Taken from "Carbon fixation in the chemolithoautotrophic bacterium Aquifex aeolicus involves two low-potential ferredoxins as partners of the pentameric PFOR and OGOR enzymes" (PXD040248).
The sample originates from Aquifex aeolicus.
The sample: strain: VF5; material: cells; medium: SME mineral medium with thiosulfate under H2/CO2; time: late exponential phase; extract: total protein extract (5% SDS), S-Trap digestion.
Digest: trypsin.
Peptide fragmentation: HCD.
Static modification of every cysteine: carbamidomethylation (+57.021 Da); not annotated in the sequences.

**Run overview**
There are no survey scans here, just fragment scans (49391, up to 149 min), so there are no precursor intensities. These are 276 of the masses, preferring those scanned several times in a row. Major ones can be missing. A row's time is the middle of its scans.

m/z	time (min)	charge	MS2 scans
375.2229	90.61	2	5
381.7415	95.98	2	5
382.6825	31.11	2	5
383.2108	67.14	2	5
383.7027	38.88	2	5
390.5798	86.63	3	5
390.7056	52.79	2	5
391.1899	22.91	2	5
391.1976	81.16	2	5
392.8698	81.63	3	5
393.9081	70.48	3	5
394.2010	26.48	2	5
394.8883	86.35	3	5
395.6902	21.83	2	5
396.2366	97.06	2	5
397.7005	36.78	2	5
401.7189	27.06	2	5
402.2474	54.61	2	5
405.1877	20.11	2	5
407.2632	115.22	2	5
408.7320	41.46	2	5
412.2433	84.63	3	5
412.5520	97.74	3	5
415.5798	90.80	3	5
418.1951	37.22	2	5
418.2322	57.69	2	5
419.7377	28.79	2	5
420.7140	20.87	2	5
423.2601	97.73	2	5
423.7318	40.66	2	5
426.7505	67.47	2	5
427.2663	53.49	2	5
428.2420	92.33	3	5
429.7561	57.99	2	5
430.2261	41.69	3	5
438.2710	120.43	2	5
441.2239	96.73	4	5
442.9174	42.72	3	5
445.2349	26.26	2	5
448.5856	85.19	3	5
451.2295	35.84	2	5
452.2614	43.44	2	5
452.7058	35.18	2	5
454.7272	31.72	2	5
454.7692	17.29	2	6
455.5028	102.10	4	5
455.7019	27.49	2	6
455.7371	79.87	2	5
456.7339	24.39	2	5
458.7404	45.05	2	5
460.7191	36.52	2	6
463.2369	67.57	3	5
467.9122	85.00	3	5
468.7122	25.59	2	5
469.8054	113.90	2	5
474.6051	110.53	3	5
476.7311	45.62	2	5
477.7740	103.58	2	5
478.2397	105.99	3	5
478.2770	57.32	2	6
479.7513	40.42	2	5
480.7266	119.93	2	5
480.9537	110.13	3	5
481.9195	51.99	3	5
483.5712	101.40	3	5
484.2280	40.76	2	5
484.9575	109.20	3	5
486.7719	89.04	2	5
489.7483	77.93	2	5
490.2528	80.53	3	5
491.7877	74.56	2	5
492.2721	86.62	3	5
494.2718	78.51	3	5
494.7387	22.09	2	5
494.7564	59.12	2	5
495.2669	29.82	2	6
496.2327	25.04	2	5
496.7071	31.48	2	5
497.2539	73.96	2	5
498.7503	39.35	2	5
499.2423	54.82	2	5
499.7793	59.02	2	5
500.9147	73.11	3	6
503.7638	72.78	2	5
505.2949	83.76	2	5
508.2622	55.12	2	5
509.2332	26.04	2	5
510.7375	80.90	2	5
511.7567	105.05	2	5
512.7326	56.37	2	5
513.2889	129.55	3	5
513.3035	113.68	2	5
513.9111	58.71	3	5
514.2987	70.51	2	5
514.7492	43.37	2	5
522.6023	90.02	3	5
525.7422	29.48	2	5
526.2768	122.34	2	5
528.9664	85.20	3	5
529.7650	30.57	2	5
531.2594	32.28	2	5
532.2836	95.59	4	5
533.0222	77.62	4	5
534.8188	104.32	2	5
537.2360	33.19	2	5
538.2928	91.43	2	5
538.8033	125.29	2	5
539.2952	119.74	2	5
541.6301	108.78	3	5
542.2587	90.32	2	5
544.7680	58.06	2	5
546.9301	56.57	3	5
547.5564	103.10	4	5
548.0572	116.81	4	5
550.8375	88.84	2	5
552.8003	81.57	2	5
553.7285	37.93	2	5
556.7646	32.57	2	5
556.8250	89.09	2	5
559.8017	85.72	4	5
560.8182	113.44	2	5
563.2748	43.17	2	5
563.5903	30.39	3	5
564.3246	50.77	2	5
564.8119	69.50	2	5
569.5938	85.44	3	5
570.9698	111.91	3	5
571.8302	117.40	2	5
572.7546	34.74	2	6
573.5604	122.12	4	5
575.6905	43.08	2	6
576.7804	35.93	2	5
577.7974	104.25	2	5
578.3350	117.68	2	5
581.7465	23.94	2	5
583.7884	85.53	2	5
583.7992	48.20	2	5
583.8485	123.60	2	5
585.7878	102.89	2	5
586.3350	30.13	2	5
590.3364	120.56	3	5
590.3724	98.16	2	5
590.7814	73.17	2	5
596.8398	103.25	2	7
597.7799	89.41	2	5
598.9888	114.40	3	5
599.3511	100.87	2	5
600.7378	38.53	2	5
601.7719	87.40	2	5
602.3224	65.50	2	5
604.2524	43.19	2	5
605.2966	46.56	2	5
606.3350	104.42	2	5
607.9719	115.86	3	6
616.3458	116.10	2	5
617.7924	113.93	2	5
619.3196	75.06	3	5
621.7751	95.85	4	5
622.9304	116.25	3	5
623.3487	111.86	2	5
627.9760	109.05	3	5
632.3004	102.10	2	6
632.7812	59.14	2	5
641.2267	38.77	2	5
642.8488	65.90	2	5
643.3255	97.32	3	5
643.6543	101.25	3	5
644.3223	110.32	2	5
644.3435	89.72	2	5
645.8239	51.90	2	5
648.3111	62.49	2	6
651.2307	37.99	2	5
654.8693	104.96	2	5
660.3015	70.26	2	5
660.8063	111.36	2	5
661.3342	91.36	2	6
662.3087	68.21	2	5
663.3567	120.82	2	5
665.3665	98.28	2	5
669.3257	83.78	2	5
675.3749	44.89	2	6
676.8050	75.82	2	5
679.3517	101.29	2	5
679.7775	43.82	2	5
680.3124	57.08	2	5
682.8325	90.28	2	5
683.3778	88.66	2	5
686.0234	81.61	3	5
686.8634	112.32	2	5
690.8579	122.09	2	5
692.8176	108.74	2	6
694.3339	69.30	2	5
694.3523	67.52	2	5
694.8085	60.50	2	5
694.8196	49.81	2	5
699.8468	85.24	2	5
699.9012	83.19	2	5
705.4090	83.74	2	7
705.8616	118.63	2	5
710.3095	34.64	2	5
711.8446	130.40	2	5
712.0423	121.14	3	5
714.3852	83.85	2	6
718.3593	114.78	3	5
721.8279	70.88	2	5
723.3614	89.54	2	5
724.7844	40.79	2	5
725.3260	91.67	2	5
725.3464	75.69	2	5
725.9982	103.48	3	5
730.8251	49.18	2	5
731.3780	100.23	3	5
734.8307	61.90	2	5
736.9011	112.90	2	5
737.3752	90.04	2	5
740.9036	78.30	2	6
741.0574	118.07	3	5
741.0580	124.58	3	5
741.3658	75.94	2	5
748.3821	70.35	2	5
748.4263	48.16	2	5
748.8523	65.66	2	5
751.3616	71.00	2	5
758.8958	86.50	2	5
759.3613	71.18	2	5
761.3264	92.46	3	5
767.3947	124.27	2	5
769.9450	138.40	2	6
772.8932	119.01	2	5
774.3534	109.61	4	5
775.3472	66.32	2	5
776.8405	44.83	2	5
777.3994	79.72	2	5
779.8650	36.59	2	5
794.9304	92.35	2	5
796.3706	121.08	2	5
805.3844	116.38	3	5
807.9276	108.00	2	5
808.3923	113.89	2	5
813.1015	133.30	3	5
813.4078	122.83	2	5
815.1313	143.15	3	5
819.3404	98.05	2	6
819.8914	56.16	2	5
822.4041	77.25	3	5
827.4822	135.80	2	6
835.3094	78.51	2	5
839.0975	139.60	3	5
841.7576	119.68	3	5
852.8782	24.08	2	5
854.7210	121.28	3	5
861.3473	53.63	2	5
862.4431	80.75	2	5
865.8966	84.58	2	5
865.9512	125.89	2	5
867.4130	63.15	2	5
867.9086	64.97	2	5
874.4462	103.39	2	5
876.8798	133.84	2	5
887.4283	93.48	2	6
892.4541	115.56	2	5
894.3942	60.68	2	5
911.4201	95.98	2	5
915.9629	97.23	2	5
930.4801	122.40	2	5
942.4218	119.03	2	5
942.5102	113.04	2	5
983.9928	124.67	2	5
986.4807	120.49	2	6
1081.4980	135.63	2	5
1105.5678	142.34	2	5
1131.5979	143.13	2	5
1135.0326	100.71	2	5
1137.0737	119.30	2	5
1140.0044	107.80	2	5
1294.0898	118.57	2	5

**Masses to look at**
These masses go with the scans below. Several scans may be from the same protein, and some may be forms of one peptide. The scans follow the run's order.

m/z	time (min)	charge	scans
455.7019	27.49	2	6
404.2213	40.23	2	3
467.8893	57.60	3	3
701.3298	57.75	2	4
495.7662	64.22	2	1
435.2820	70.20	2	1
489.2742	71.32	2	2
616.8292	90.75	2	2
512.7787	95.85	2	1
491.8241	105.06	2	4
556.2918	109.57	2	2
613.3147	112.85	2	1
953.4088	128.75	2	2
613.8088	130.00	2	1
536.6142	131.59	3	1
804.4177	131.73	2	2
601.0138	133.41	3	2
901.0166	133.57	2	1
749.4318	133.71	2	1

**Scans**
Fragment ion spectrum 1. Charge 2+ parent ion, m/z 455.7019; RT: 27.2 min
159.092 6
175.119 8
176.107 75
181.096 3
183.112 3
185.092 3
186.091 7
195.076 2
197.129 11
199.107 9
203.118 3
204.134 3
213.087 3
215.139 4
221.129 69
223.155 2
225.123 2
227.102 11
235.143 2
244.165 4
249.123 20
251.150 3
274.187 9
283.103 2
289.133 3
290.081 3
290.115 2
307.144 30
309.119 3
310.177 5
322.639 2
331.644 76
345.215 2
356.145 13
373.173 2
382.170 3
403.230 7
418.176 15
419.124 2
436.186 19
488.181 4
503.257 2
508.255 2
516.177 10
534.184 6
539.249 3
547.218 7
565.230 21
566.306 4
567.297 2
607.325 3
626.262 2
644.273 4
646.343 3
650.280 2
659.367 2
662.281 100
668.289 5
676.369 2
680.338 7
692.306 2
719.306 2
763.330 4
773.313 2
Assigned peaks:
307.144	y2
436.186	y3
565.230	y4
662.281	y5
331.644	y5++
763.330	y6
382.170	y6++
249.123	b2
289.133	y2-H2O
290.115	y2-NH3
418.176	y3-H2O
547.218	y4-H2O
644.273	y5-H2O
322.639	y5-H2O++
221.129	a2
181.096	int. TP-H2O
199.107	int. TP
227.102	int. PE
290.081	int. EC
356.145	int. PEE
419.124	int. EEC
516.177	int. PEEC
Best hit: FTPEECK (prob. 99%)

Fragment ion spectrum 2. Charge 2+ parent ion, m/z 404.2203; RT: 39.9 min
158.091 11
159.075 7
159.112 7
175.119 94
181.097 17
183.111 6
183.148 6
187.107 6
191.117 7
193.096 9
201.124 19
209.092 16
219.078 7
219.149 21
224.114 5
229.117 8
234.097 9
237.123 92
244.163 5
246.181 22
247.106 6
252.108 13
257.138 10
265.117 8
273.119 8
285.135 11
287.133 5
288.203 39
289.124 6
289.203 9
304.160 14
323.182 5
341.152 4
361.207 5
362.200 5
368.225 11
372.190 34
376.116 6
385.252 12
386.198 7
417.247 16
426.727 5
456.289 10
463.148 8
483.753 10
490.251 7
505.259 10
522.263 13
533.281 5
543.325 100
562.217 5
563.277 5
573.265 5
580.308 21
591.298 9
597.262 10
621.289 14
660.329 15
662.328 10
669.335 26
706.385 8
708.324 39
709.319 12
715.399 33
Assigned peaks:
175.119	y1
288.203	y2
385.252	y3
456.289	y4
543.325	y5
706.385	y6
265.117	b2
158.091	y1-NH3
368.225	y3-NH3
247.106	b2-H2O
237.123	a2
Best hit: TYSAPLR (prob. 99%)

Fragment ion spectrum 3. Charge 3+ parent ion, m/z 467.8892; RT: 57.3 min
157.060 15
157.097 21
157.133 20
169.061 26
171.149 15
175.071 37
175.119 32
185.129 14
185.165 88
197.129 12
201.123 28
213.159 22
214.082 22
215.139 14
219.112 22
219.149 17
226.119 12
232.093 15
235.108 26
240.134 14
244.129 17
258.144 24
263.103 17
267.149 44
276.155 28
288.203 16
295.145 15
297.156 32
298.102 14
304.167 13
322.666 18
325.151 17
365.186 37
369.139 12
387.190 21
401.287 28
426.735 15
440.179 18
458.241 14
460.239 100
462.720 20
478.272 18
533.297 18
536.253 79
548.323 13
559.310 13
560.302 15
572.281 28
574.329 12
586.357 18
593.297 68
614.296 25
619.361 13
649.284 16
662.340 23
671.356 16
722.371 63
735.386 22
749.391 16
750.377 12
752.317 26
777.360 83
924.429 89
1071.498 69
Assigned peaks:
276.155	y2
533.297	y4
267.149	y4++
662.340	y5
777.360	y6
924.429	y7
462.720	y7++
1071.498	y8
536.253	y8++
614.296	y10++
175.071	b2
232.093	b3
258.144	y2-H2O
387.190	y3-H2O
322.666	y5-H2O++
157.060	b2-H2O
214.082	b3-H2O
226.119	int. SGV-H2O
244.129	int. SGV
304.167	int. GVF
Best hit: SSGVFFDEKEEK (prob. 99%)

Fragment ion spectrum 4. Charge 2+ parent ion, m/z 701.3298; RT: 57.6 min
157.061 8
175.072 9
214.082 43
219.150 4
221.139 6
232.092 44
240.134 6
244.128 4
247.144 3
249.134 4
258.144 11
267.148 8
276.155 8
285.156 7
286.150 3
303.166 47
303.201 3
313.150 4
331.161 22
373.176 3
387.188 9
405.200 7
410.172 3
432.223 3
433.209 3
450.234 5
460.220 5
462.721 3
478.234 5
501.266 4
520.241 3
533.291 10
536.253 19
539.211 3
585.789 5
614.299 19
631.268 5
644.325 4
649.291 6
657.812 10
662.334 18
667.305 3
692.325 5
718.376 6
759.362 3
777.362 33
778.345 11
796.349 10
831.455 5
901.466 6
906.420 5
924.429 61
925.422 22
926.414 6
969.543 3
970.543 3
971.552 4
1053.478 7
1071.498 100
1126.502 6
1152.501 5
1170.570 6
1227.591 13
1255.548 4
The same neutral mass as scan 3, in a different charge state and at about the same time. Recurring here: scan 3's y4, y5, y6, y7, y7++, y8, y8++ and y10++.
Assigned peaks:
276.155	y2
405.200	y3
533.291	y4
662.334	y5
777.362	y6
924.429	y7
462.721	y7++
1071.498	y8
536.253	y8++
1170.570	y9
585.789	y9++
1227.591	y10
614.299	y10++
657.812	y11++
175.072	b2
232.092	b3
331.161	b4
478.234	b5
1126.502	b10
1255.548	b11
258.144	y2-H2O
387.188	y3-H2O
644.325	y5-H2O
906.420	y7-H2O
1053.478	y8-H2O
157.061	b2-H2O
214.082	b3-H2O
313.150	b4-H2O
460.220	b5-H2O
303.166	a4
450.234	a5
692.325	p-H2O++
219.150	int. VF-CO
244.128	int. SGV
247.144	int. VF
410.172	int. FFD
520.241	int. FDEK
539.211	int. FFDE
Best hit: SSGVFFDEKEEK (prob. 99%)

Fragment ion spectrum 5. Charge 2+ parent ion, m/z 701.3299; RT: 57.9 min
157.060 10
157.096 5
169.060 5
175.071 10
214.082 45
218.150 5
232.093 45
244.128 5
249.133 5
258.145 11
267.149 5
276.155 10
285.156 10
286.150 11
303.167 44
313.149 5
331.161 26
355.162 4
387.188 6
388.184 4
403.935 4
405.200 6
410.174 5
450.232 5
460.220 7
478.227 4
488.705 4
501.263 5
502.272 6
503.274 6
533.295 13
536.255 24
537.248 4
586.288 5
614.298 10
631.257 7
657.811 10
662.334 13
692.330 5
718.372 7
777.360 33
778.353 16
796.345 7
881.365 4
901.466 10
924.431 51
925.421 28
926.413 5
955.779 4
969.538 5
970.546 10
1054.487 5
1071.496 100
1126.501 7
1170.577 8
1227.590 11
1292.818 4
The same precursor as scan 4 and at about the same time. The peaks in common include scan 4's y6, y7, y8, y8++, y9, y10, y10++ and y11++.
Assigned peaks:
276.155	y2
405.200	y3
533.295	y4
662.334	y5
777.360	y6
924.431	y7
1071.496	y8
536.255	y8++
1170.577	y9
1227.590	y10
614.298	y10++
657.811	y11++
175.071	b2
232.093	b3
331.161	b4
478.227	b5
1126.501	b10
258.145	y2-H2O
387.188	y3-H2O
1054.487	y8-NH3
157.060	b2-H2O
214.082	b3-H2O
313.149	b4-H2O
460.220	b5-H2O
303.167	a4
450.232	a5
692.330	p-H2O++
157.096	int. GV
244.128	int. SGV
410.174	int. FFD
Best hit: SSGVFFDEKEEK (prob. 99%)

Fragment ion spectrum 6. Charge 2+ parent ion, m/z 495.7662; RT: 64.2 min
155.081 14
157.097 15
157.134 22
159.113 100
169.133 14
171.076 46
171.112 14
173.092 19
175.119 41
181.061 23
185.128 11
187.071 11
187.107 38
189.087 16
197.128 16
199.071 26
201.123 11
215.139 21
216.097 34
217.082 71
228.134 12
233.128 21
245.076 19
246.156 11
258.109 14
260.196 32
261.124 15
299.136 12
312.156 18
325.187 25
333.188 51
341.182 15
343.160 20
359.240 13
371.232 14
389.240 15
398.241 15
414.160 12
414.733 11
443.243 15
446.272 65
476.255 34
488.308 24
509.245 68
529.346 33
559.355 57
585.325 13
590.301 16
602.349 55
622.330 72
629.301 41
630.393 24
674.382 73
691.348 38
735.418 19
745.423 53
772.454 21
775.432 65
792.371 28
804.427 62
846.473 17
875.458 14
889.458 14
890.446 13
Assigned peaks:
175.119	y1
246.156	y2
333.188	y3
446.272	y4
559.355	y5
674.382	y6
775.432	y7
846.473	y8
216.097	b3
414.733	y8-H2O++
443.243	y9-H2O++
299.136	b4-H2O
414.160	b5-H2O
Best hit: SGATDLISAR (prob. 99%)

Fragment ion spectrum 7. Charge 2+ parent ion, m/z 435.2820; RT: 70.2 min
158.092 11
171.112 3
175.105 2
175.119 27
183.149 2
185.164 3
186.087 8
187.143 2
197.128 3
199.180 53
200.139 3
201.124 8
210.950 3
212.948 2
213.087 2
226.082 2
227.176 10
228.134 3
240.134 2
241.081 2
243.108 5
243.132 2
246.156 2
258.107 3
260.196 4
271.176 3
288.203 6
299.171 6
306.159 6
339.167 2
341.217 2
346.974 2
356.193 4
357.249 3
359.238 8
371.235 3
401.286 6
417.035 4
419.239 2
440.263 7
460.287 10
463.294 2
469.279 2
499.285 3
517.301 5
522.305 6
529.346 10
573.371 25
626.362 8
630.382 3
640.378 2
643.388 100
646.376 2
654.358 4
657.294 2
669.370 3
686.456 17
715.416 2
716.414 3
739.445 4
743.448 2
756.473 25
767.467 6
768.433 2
Assigned peaks:
175.119	y1
288.203	y2
401.286	y3
529.346	y4
643.388	y5
756.473	y6
227.176	b2
341.217	b3
469.279	b4
158.092	y1-NH3
271.176	y2-NH3
626.362	y5-NH3
739.445	y6-NH3
199.180	a2
200.139	int. IN-CO
228.134	int. IN
243.108	int. NQ
356.193	int. INQ
Best hit: IINQLIR (prob. 99%)

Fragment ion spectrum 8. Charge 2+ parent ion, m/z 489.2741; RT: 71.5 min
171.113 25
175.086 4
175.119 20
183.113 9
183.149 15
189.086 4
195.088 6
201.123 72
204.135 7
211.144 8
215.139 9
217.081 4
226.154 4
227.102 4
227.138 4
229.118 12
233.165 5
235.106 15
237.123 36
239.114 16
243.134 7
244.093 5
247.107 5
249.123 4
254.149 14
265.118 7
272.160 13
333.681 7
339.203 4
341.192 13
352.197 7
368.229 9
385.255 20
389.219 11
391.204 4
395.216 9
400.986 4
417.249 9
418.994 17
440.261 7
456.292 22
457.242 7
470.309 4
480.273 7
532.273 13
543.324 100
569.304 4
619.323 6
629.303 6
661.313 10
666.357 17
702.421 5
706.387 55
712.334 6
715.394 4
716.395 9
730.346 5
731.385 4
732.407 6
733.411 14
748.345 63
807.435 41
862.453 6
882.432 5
Compared with scan 2, the neutral mass is about 170.11 Da heavier. Recurring here: that scan's y1, y3, y4, y5 and y6.
Assigned peaks:
175.119	y1
385.255	y3
456.292	y4
543.324	y5
706.387	y6
807.435	y7
171.113	b2
272.160	b3
368.229	y3-NH3
395.216	y7-H2O++
254.149	b3-H2O
480.273	p-H2O++
Best hit: GLTYSAPLR (prob. 99%)

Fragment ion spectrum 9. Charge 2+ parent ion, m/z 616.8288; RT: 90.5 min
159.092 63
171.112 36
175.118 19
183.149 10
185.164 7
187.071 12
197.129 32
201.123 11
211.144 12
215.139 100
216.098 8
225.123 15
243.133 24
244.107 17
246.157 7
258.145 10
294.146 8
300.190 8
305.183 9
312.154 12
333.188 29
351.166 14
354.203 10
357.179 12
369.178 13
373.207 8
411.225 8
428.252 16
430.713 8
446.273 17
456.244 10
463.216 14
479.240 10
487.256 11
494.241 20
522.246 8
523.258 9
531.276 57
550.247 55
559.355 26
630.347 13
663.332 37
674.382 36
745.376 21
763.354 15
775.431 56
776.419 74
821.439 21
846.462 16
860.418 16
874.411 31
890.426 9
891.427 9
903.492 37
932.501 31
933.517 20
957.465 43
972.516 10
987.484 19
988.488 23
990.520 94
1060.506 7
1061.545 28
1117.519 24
Against scan 6, the neutral mass is about 242.13 Da heavier. The peaks in common include that scan's y1, y2, y3, y4, y5, y6, y7 and y8.
Assigned peaks:
175.118	y1
246.157	y2
333.188	y3
446.273	y4
559.355	y5
674.382	y6
775.431	y7
846.462	y8
903.492	y9
990.520	y10
243.133	b2
987.484	b10
972.516	y10-H2O
487.256	y10-NH3++
225.123	b2-H2O
312.154	b3-H2O
369.178	b4-H2O
215.139	a2
216.098	int. SGA
258.145	int. LSG
988.488	b10 isotope
Best hit: ELSGATDLISAR (prob. 99%)

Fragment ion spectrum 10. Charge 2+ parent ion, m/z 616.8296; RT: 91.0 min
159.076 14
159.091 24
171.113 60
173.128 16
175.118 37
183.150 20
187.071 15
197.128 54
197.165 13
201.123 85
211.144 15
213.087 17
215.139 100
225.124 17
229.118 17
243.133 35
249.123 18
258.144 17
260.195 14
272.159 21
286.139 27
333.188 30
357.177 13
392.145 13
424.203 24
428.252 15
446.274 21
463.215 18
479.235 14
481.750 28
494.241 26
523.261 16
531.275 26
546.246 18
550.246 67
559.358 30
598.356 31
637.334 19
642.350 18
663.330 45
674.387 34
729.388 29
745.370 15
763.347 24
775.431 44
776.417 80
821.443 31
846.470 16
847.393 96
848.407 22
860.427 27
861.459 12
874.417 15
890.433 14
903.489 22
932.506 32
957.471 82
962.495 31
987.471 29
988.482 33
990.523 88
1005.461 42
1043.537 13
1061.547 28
Same precursor as scan 9 and at about the same time. Recurring here: scan 9's y3, y4, y5, y6, y7, y8, y9 and y10.
Assigned peaks:
175.118	y1
333.188	y3
446.274	y4
559.358	y5
674.387	y6
775.431	y7
846.470	y8
903.489	y9
990.523	y10
243.133	b2
225.124	b2-H2O
215.139	a2
258.144	int. LSG
272.159	int. ISA
Best hit: ELSGATDLISAR (prob. 99%)

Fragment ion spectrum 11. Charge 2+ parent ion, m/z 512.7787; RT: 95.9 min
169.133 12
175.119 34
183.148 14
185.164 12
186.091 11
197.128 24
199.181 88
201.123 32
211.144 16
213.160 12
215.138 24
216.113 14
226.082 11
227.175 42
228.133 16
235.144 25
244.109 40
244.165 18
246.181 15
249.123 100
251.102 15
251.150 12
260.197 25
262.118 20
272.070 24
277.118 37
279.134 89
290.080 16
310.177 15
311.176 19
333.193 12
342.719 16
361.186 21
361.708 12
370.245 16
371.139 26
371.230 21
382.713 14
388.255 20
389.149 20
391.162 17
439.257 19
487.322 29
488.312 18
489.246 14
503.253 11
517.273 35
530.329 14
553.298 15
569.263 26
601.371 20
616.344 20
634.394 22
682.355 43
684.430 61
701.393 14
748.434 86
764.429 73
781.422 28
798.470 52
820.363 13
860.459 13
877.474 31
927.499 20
Assigned peaks:
260.197	y2
388.255	y3
487.322	y4
244.165	y4++
634.394	y5
748.434	y6
877.474	y7
277.118	b2
391.162	b3
370.245	y3-H2O
371.230	y3-NH3
249.123	a2
361.186	int. NFV
489.246	int. NFVQ
Best hit: FENFVQLK (prob. 99%)

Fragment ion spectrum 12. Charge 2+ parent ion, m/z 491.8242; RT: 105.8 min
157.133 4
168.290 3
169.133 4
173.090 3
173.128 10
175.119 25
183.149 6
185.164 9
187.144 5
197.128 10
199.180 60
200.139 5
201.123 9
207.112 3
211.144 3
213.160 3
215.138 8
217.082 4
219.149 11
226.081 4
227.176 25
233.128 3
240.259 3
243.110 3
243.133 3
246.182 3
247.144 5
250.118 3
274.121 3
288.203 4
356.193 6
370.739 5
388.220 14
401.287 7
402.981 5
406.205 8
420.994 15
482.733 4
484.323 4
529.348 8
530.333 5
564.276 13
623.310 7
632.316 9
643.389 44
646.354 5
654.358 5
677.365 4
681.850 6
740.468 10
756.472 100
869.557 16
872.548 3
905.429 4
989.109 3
Against scan 7, the neutral mass is about 113.08 Da heavier. Shared peaks include that scan's b2, y1, y2, y3, y4, y5 and y6.
Assigned peaks:
175.119	y1
288.203	y2
401.287	y3
529.348	y4
643.389	y5
756.472	y6
869.557	y7
227.176	b2
199.180	a2
243.110	int. NQ
356.193	int. INQ
Best hit: IIINQLIR (prob. 99%)

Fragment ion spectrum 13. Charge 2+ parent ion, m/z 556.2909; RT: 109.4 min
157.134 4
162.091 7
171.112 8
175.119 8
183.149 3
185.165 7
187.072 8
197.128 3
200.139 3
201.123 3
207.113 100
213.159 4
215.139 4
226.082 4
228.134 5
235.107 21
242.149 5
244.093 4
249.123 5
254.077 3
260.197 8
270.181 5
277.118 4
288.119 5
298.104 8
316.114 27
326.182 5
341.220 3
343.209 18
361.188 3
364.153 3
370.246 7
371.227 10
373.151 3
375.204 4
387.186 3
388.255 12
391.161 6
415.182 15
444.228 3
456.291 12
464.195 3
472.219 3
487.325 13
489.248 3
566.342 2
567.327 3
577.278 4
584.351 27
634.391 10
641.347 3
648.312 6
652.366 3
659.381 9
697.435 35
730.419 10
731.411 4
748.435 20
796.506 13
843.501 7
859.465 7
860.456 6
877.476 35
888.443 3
Against scan 11, the neutral mass is about 87.02 Da heavier. The peaks in common include scan 11's y2, y3, y4, y5, y6 and y7.
Assigned peaks:
260.197	y2
388.255	y3
487.325	y4
634.391	y5
748.435	y6
877.476	y7
235.107	b2
364.153	b3
370.246	y3-H2O
371.227	y3-NH3
731.411	y6-NH3
859.465	y7-H2O
860.456	y7-NH3
207.113	a2
200.139	int. VQ-CO
226.082	int. EN-H2O
228.134	int. VQ
242.149	int. QL
244.093	int. EN
249.123	int. FE-CO
277.118	int. FE
341.220	int. VQL
361.188	int. NFV
373.151	int. FEN-H2O
375.204	int. FVQ
391.161	int. FEN
489.248	int. NFVQ
Best hit: SFENFVQLK (prob. 99%)

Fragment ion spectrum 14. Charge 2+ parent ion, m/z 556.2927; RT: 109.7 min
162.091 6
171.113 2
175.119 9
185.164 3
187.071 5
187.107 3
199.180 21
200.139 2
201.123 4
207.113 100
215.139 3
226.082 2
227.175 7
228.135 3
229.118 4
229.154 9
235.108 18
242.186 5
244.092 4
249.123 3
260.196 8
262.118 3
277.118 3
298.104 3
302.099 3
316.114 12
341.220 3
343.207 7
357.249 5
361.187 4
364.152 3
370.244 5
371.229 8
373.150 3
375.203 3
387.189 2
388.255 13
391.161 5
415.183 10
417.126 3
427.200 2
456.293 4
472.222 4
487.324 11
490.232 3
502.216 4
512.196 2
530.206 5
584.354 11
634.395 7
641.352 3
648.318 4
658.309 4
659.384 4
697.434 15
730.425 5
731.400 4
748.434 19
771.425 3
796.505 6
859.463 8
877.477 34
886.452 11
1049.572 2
Same precursor as scan 13 and at about the same time. Shared peaks include that scan's b2, b3, y2, y3, y4, y5, y6 and y7.
Assigned peaks:
260.196	y2
388.255	y3
487.324	y4
634.395	y5
748.434	y6
877.477	y7
235.108	b2
364.152	b3
242.186	y2-H2O
370.244	y3-H2O
371.229	y3-NH3
859.463	y7-H2O
207.113	a2
200.139	int. VQ-CO
226.082	int. EN-H2O
228.135	int. VQ
244.092	int. EN
249.123	int. FE-CO
262.118	int. NF
277.118	int. FE
341.220	int. VQL
361.187	int. NFV
373.150	int. FEN-H2O
375.203	int. FVQ
391.161	int. FEN
490.232	int. ENFV
Best hit: SFENFVQLK (prob. 99%)

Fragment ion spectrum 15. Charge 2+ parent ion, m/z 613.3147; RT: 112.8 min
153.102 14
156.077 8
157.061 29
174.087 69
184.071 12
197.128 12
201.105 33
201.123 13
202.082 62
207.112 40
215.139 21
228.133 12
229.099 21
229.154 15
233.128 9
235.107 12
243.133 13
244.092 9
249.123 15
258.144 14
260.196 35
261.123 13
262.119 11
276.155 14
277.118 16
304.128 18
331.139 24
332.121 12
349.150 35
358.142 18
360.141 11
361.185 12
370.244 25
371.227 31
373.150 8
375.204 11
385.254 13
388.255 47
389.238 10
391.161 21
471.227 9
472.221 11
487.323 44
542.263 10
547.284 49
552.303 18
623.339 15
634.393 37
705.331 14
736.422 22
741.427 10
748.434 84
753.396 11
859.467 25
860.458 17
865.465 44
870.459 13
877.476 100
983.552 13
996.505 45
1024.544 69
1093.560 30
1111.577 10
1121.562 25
Against scan 14, the neutral mass is about 114.04 Da heavier. Recurring here: scan 14's y2, y3, y4, y5, y6 and y7. Moved by the same mass: that scan's b2 to 349.150 (b3 here).
Assigned peaks:
260.196	y2
388.255	y3
487.323	y4
634.393	y5
748.434	y6
877.476	y7
1024.544	y8
1111.577	y9
202.082	b2
349.150	b3
370.244	y3-H2O
371.227	y3-NH3
859.467	y7-H2O
860.458	y7-NH3
1093.560	y9-H2O
547.284	y9-H2O++
184.071	b2-H2O
331.139	b3-H2O
332.121	b3-NH3
174.087	a2
207.112	int. SF-CO
228.133	int. VQ
235.107	int. SF
244.092	int. EN
249.123	int. FE-CO
262.119	int. NF
277.118	int. FE
361.185	int. NFV
373.150	int. FEN-H2O
375.204	int. FVQ
391.161	int. FEN
Best hit: NSFENFVQLK (prob. 99%)
Probable co-eluting peptide: MPMELAYIEK [z=2] - b2 229.099, y2 276.155, b3 360.141, y3 389.238, y4 552.303, y5 623.339, y6 736.422, y7 865.465, y8 996.505

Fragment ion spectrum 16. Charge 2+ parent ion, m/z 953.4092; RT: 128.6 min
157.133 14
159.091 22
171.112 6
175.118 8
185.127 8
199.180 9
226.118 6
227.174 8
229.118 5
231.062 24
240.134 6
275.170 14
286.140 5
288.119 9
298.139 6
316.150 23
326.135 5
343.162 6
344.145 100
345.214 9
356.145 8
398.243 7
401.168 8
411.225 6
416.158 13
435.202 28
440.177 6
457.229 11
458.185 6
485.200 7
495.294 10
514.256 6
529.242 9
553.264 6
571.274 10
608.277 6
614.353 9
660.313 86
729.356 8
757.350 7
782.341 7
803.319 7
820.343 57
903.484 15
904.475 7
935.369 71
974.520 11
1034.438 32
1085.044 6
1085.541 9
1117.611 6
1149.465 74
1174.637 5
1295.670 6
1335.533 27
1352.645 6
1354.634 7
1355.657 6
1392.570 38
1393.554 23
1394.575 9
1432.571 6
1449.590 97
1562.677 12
Assigned peaks:
275.170	y3
435.202	y4
660.313	y6
820.343	y7
935.369	y8
1034.438	y9
1149.465	y10
1335.533	y11
1392.570	y12
1449.590	y13
1562.677	y14
231.062	b2
344.145	b3
457.229	b4
514.256	b5
571.274	b6
757.350	b7
803.319	y7-NH3
1432.571	y13-NH3
326.135	b3-H2O
553.264	b6-H2O
316.150	a3
729.356	a7
171.112	int. LG
199.180	int. LL-CO
226.118	int. PQ
227.174	int. LL
229.118	int. DL
416.158	int. GGWD
159.091	imm(W)
Best hit: DDLLGGWDVDCPQCGAK (prob. 99%)

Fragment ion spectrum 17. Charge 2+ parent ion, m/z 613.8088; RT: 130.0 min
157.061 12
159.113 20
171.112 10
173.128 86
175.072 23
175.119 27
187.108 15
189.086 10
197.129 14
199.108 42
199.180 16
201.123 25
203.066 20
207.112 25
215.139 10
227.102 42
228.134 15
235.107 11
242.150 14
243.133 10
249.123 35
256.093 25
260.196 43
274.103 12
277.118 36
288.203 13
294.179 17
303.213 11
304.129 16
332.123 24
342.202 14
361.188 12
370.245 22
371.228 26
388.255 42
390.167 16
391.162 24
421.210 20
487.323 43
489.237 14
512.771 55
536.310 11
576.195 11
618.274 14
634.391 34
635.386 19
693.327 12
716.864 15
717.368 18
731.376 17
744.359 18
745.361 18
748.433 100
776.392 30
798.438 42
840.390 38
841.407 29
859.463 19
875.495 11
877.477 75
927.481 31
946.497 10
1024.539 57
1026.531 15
Relative to scan 15, the neutral mass is about 0.99 Da heavier. Recurring here: that scan's y2, y3, y4, y5, y6, y7 and y8. Shifted by that mass: that scan's b2 to 203.066.
Assigned peaks:
260.196	y2
388.255	y3
487.323	y4
634.391	y5
748.433	y6
877.477	y7
1024.539	y8
512.771	y8++
203.066	b2
370.245	y3-H2O
371.228	y3-NH3
859.463	y7-H2O
332.123	b3-H2O
576.195	b5-NH3
175.072	a2
361.188	int. NFV
391.162	int. FEN
Best hit: N[Deamidated]SFENFVQLK (prob. 95%)

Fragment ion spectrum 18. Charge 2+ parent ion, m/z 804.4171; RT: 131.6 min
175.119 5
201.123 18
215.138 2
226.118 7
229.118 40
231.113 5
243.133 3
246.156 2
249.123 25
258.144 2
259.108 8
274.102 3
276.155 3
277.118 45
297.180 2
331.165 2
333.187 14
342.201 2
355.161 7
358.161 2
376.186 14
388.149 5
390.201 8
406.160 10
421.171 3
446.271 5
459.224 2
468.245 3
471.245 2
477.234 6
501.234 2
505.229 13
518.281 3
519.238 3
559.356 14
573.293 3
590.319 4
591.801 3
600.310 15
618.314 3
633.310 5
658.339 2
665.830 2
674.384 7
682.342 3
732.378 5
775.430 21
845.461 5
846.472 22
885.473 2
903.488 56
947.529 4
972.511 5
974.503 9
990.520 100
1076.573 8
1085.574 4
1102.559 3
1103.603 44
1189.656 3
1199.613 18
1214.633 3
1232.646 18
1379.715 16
Against scan 10, the neutral mass is about 375.17 Da heavier. Shared peaks include that scan's y3, y4, y5, y6, y7, y8, y9 and y10. Shifted by that mass: that scan's b2 to 618.314 (b5 here).
Assigned peaks:
175.119	y1
246.156	y2
333.187	y3
446.271	y4
559.356	y5
674.384	y6
775.430	y7
846.472	y8
903.488	y9
990.520	y10
1103.603	y11
1232.646	y12
1379.715	y13
229.118	b2
376.186	b3
505.229	b4
618.314	b5
885.473	y9-H2O
972.511	y10-H2O
1214.633	y12-H2O
201.123	a2
477.234	a4
590.319	a5
215.138	int. EL-CO
243.133	int. EL
258.144	int. LSG
342.201	int. DLI
388.149	int. EFE-H2O
390.201	int. FEL
406.160	int. EFE
Best hit: VEFELSGATDLISAR (prob. 99%)
Probable co-eluting peptide: EFMPQEIVDLEEK [z=2] - y2 276.155, b2 277.118, y4 518.281, y5 633.310, y6 732.378, y7 845.461, y8 974.503, y9 1102.559, y10 1199.613

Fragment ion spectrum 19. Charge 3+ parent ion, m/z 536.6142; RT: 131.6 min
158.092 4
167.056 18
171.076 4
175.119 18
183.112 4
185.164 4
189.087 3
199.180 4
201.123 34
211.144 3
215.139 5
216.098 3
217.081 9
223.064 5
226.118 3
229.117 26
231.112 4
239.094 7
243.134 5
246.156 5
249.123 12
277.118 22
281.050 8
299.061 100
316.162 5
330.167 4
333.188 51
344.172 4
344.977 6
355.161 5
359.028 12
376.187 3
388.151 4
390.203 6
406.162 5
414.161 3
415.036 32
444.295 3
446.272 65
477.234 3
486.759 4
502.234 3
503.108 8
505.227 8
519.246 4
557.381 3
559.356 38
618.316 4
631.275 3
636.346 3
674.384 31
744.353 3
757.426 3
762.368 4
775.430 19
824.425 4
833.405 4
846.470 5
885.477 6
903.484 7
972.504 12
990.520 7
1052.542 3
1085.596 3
The same neutral mass as scan 18, in a different charge state and at about the same time. The peaks in common include that scan's y3, y4, y5, y6, y7, y8, y9 and y10.
Assigned peaks:
175.119	y1
246.156	y2
333.188	y3
446.272	y4
559.356	y5
674.384	y6
775.430	y7
846.470	y8
903.484	y9
990.520	y10
229.117	b2
376.187	b3
505.227	b4
618.316	b5
762.368	b7
833.405	b8
158.092	y1-NH3
316.162	y3-NH3
757.426	y7-H2O
885.477	y9-H2O
972.504	y10-H2O
486.759	y10-H2O++
1085.596	y11-H2O
744.353	b7-H2O
201.123	a2
477.234	a4
189.087	int. TD-CO
215.139	int. EL-CO
216.098	int. SGA
217.081	int. TD
243.134	int. EL
249.123	int. EF-CO
277.118	int. EF
330.167	int. ELS
388.151	int. EFE-H2O
390.203	int. FEL
406.162	int. EFE
519.246	int. EFEL
Best hit: VEFELSGATDLISAR (prob. 99%)

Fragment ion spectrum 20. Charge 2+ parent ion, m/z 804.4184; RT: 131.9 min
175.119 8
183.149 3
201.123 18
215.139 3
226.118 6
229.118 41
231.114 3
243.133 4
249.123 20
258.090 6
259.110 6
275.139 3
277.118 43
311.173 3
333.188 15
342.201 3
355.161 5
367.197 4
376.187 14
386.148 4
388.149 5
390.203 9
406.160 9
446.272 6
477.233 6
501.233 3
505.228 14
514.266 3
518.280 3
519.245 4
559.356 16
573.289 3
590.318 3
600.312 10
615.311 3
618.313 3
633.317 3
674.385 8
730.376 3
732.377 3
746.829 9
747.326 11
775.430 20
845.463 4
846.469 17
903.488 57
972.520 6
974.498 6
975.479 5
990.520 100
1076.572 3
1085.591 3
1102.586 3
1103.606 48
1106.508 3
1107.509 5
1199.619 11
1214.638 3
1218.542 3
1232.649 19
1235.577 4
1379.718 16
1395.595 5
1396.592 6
Same neutral mass as scan 19, at another charge and at about the same time. The peaks in common include that scan's y3, y4, y5, y6, y7, y8, y9 and y10.
Assigned peaks:
175.119	y1
333.188	y3
446.272	y4
559.356	y5
674.385	y6
775.430	y7
846.469	y8
903.488	y9
990.520	y10
1103.606	y11
1232.649	y12
1379.718	y13
229.118	b2
376.187	b3
505.228	b4
618.313	b5
972.520	y10-H2O
1085.591	y11-H2O
1214.638	y12-H2O
201.123	a2
477.233	a4
590.318	a5
215.139	int. EL-CO
243.133	int. EL
342.201	int. DLI
388.149	int. EFE-H2O
390.203	int. FEL
406.160	int. EFE
519.245	int. EFEL
Best hit: VEFELSGATDLISAR (prob. 99%)
Probable co-eluting peptide: EFMPQEIVDLEEK [z=2] - b2 277.118, y4 518.280, y6 732.377, y7 845.463, y8 974.498, y10 1199.619

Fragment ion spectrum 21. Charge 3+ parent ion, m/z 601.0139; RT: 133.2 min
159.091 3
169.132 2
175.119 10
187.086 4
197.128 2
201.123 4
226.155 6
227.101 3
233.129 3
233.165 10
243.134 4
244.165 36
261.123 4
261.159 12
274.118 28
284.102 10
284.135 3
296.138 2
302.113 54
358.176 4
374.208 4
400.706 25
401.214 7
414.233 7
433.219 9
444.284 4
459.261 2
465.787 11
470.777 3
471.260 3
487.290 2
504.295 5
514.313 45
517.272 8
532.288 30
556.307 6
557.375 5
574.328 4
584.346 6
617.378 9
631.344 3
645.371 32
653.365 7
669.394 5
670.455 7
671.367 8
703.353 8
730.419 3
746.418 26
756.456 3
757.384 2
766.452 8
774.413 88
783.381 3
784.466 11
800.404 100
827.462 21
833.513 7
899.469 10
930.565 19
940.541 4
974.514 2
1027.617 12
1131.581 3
Assigned peaks:
244.165	y2
444.284	y4
670.455	y6
833.513	y7
930.565	y8
465.787	y8++
1027.617	y9
514.313	y9++
433.219	b3
532.288	b4
645.371	b5
774.413	b6
1131.581	b9
226.155	y2-H2O
757.384	b6-NH3
504.295	a4
617.378	a5
746.418	a6
358.176	int. PPY
374.208	int. PYL
471.260	int. PPYL
487.290	int. PYLL
584.346	int. PPYLL
Best hit: RFEVLEPPYLLSIPK (prob. 99%)

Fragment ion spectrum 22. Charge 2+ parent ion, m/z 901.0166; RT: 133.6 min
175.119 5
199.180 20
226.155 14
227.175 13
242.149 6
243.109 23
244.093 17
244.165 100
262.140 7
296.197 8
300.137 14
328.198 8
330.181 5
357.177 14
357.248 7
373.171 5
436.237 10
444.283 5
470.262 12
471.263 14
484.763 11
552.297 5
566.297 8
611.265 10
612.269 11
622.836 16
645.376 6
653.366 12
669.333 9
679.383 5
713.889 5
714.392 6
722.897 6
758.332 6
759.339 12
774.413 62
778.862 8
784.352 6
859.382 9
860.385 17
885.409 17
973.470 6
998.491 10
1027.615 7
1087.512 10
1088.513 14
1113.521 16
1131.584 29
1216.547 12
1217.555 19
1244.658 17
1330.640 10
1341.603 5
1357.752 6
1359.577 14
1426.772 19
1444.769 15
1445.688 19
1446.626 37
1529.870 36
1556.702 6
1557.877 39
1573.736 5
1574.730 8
Same neutral mass as scan 21, in a different charge state and at about the same time. Shared peaks include scan 21's b5, b6, b9, y2, y4 and y9.
Assigned peaks:
244.165	y2
357.248	y3
444.283	y4
1027.615	y9
645.376	b5
774.413	b6
436.237	b7++
484.763	b8++
1131.584	b9
566.297	b9++
1244.658	b10
622.836	b10++
1357.752	b11
679.383	b11++
1444.769	b12
722.897	b12++
1557.877	b13
226.155	y2-H2O
1426.772	b12-H2O
713.889	b12-H2O++
714.392	b12-NH3++
1529.870	a13
199.180	int. LL-CO
227.175	int. LL
471.263	int. PPYL
Best hit: RFEVLEPPYLLSIPK (prob. 99%)
Probable co-eluting peptide: AGNLSDMDITDEAFFR [z=2] - y1 175.119, b3 243.109, y5 669.333, y7 885.409, y8 998.491, y9 1113.521, y12 1446.626

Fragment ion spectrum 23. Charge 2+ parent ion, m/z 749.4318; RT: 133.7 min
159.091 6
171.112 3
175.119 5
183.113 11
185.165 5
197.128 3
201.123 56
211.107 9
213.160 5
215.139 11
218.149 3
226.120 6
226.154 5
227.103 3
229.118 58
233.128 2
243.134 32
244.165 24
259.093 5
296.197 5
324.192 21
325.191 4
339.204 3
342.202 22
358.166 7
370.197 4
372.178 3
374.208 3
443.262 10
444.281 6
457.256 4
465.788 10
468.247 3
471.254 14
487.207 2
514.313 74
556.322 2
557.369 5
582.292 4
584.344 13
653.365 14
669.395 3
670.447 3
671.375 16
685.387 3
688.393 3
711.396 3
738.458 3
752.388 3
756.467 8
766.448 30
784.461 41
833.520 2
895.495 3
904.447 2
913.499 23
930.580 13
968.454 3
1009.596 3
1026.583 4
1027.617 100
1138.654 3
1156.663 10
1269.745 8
Relative to scan 22, the neutral mass is about 303.17 Da lighter. The peaks in common include scan 22's y2, y4 and y9. Moved by the same mass: scan 22's b5 to 342.202 (b3 here).
Assigned peaks:
244.165	y2
444.281	y4
557.369	y5
670.447	y6
833.520	y7
465.788	y8++
1027.617	y9
514.313	y9++
1156.663	y10
1269.745	y11
229.118	b2
342.202	b3
226.154	y2-H2O
1009.596	y9-H2O
1138.654	y10-H2O
211.107	b2-H2O
324.192	b3-H2O
201.123	a2
185.165	int. VL-CO
213.160	int. VL
215.139	int. LE-CO
227.103	int. EP
243.134	int. LE
374.208	int. PYL
584.344	int. PPYLL
671.375	int. PPYLLS
Best hit: EVLEPPYLLSIPK (prob. 99%)

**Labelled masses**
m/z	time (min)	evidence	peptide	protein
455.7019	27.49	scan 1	FTPEECK	rpoB
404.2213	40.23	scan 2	TYSAPLR	rpoB
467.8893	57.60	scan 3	SSGVFFDEKEEK	rpoB
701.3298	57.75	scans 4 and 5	SSGVFFDEKEEK	rpoB
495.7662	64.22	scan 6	SGATDLISAR	rpoB
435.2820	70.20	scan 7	IINQLIR	rpoB
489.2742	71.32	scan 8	GLTYSAPLR	rpoB
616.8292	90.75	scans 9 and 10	ELSGATDLISAR	rpoB
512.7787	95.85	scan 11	FENFVQLK	rpoB
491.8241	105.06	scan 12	IIINQLIR	rpoB
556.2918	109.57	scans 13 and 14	SFENFVQLK	rpoB
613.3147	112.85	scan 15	NSFENFVQLK	rpoB
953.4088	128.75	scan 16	DDLLGGWDVDCPQCGAK	rpoB
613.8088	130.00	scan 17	N[Deamidated]SFENFVQLK	rpoB
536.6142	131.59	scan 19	VEFELSGATDLISAR	rpoB
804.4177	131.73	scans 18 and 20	VEFELSGATDLISAR	rpoB
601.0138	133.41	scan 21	RFEVLEPPYLLSIPK	rpoB
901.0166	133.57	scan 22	RFEVLEPPYLLSIPK	rpoB
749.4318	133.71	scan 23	EVLEPPYLLSIPK	rpoB

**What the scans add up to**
- Scans 1, 2, 3, 4, 5, 6, 7, 8, 9, 10, 11, 12, 13, 14, 15, 16, 17, 18, 19, 20, 21, 22 and 23: 15 peptides of DNA-directed RNA polymerase subunit beta (rpoB, O67762). These scans cover residues 14-38, 89-105, 112-118, 121-129, 172-191 and 214-228 of its 1468 residues.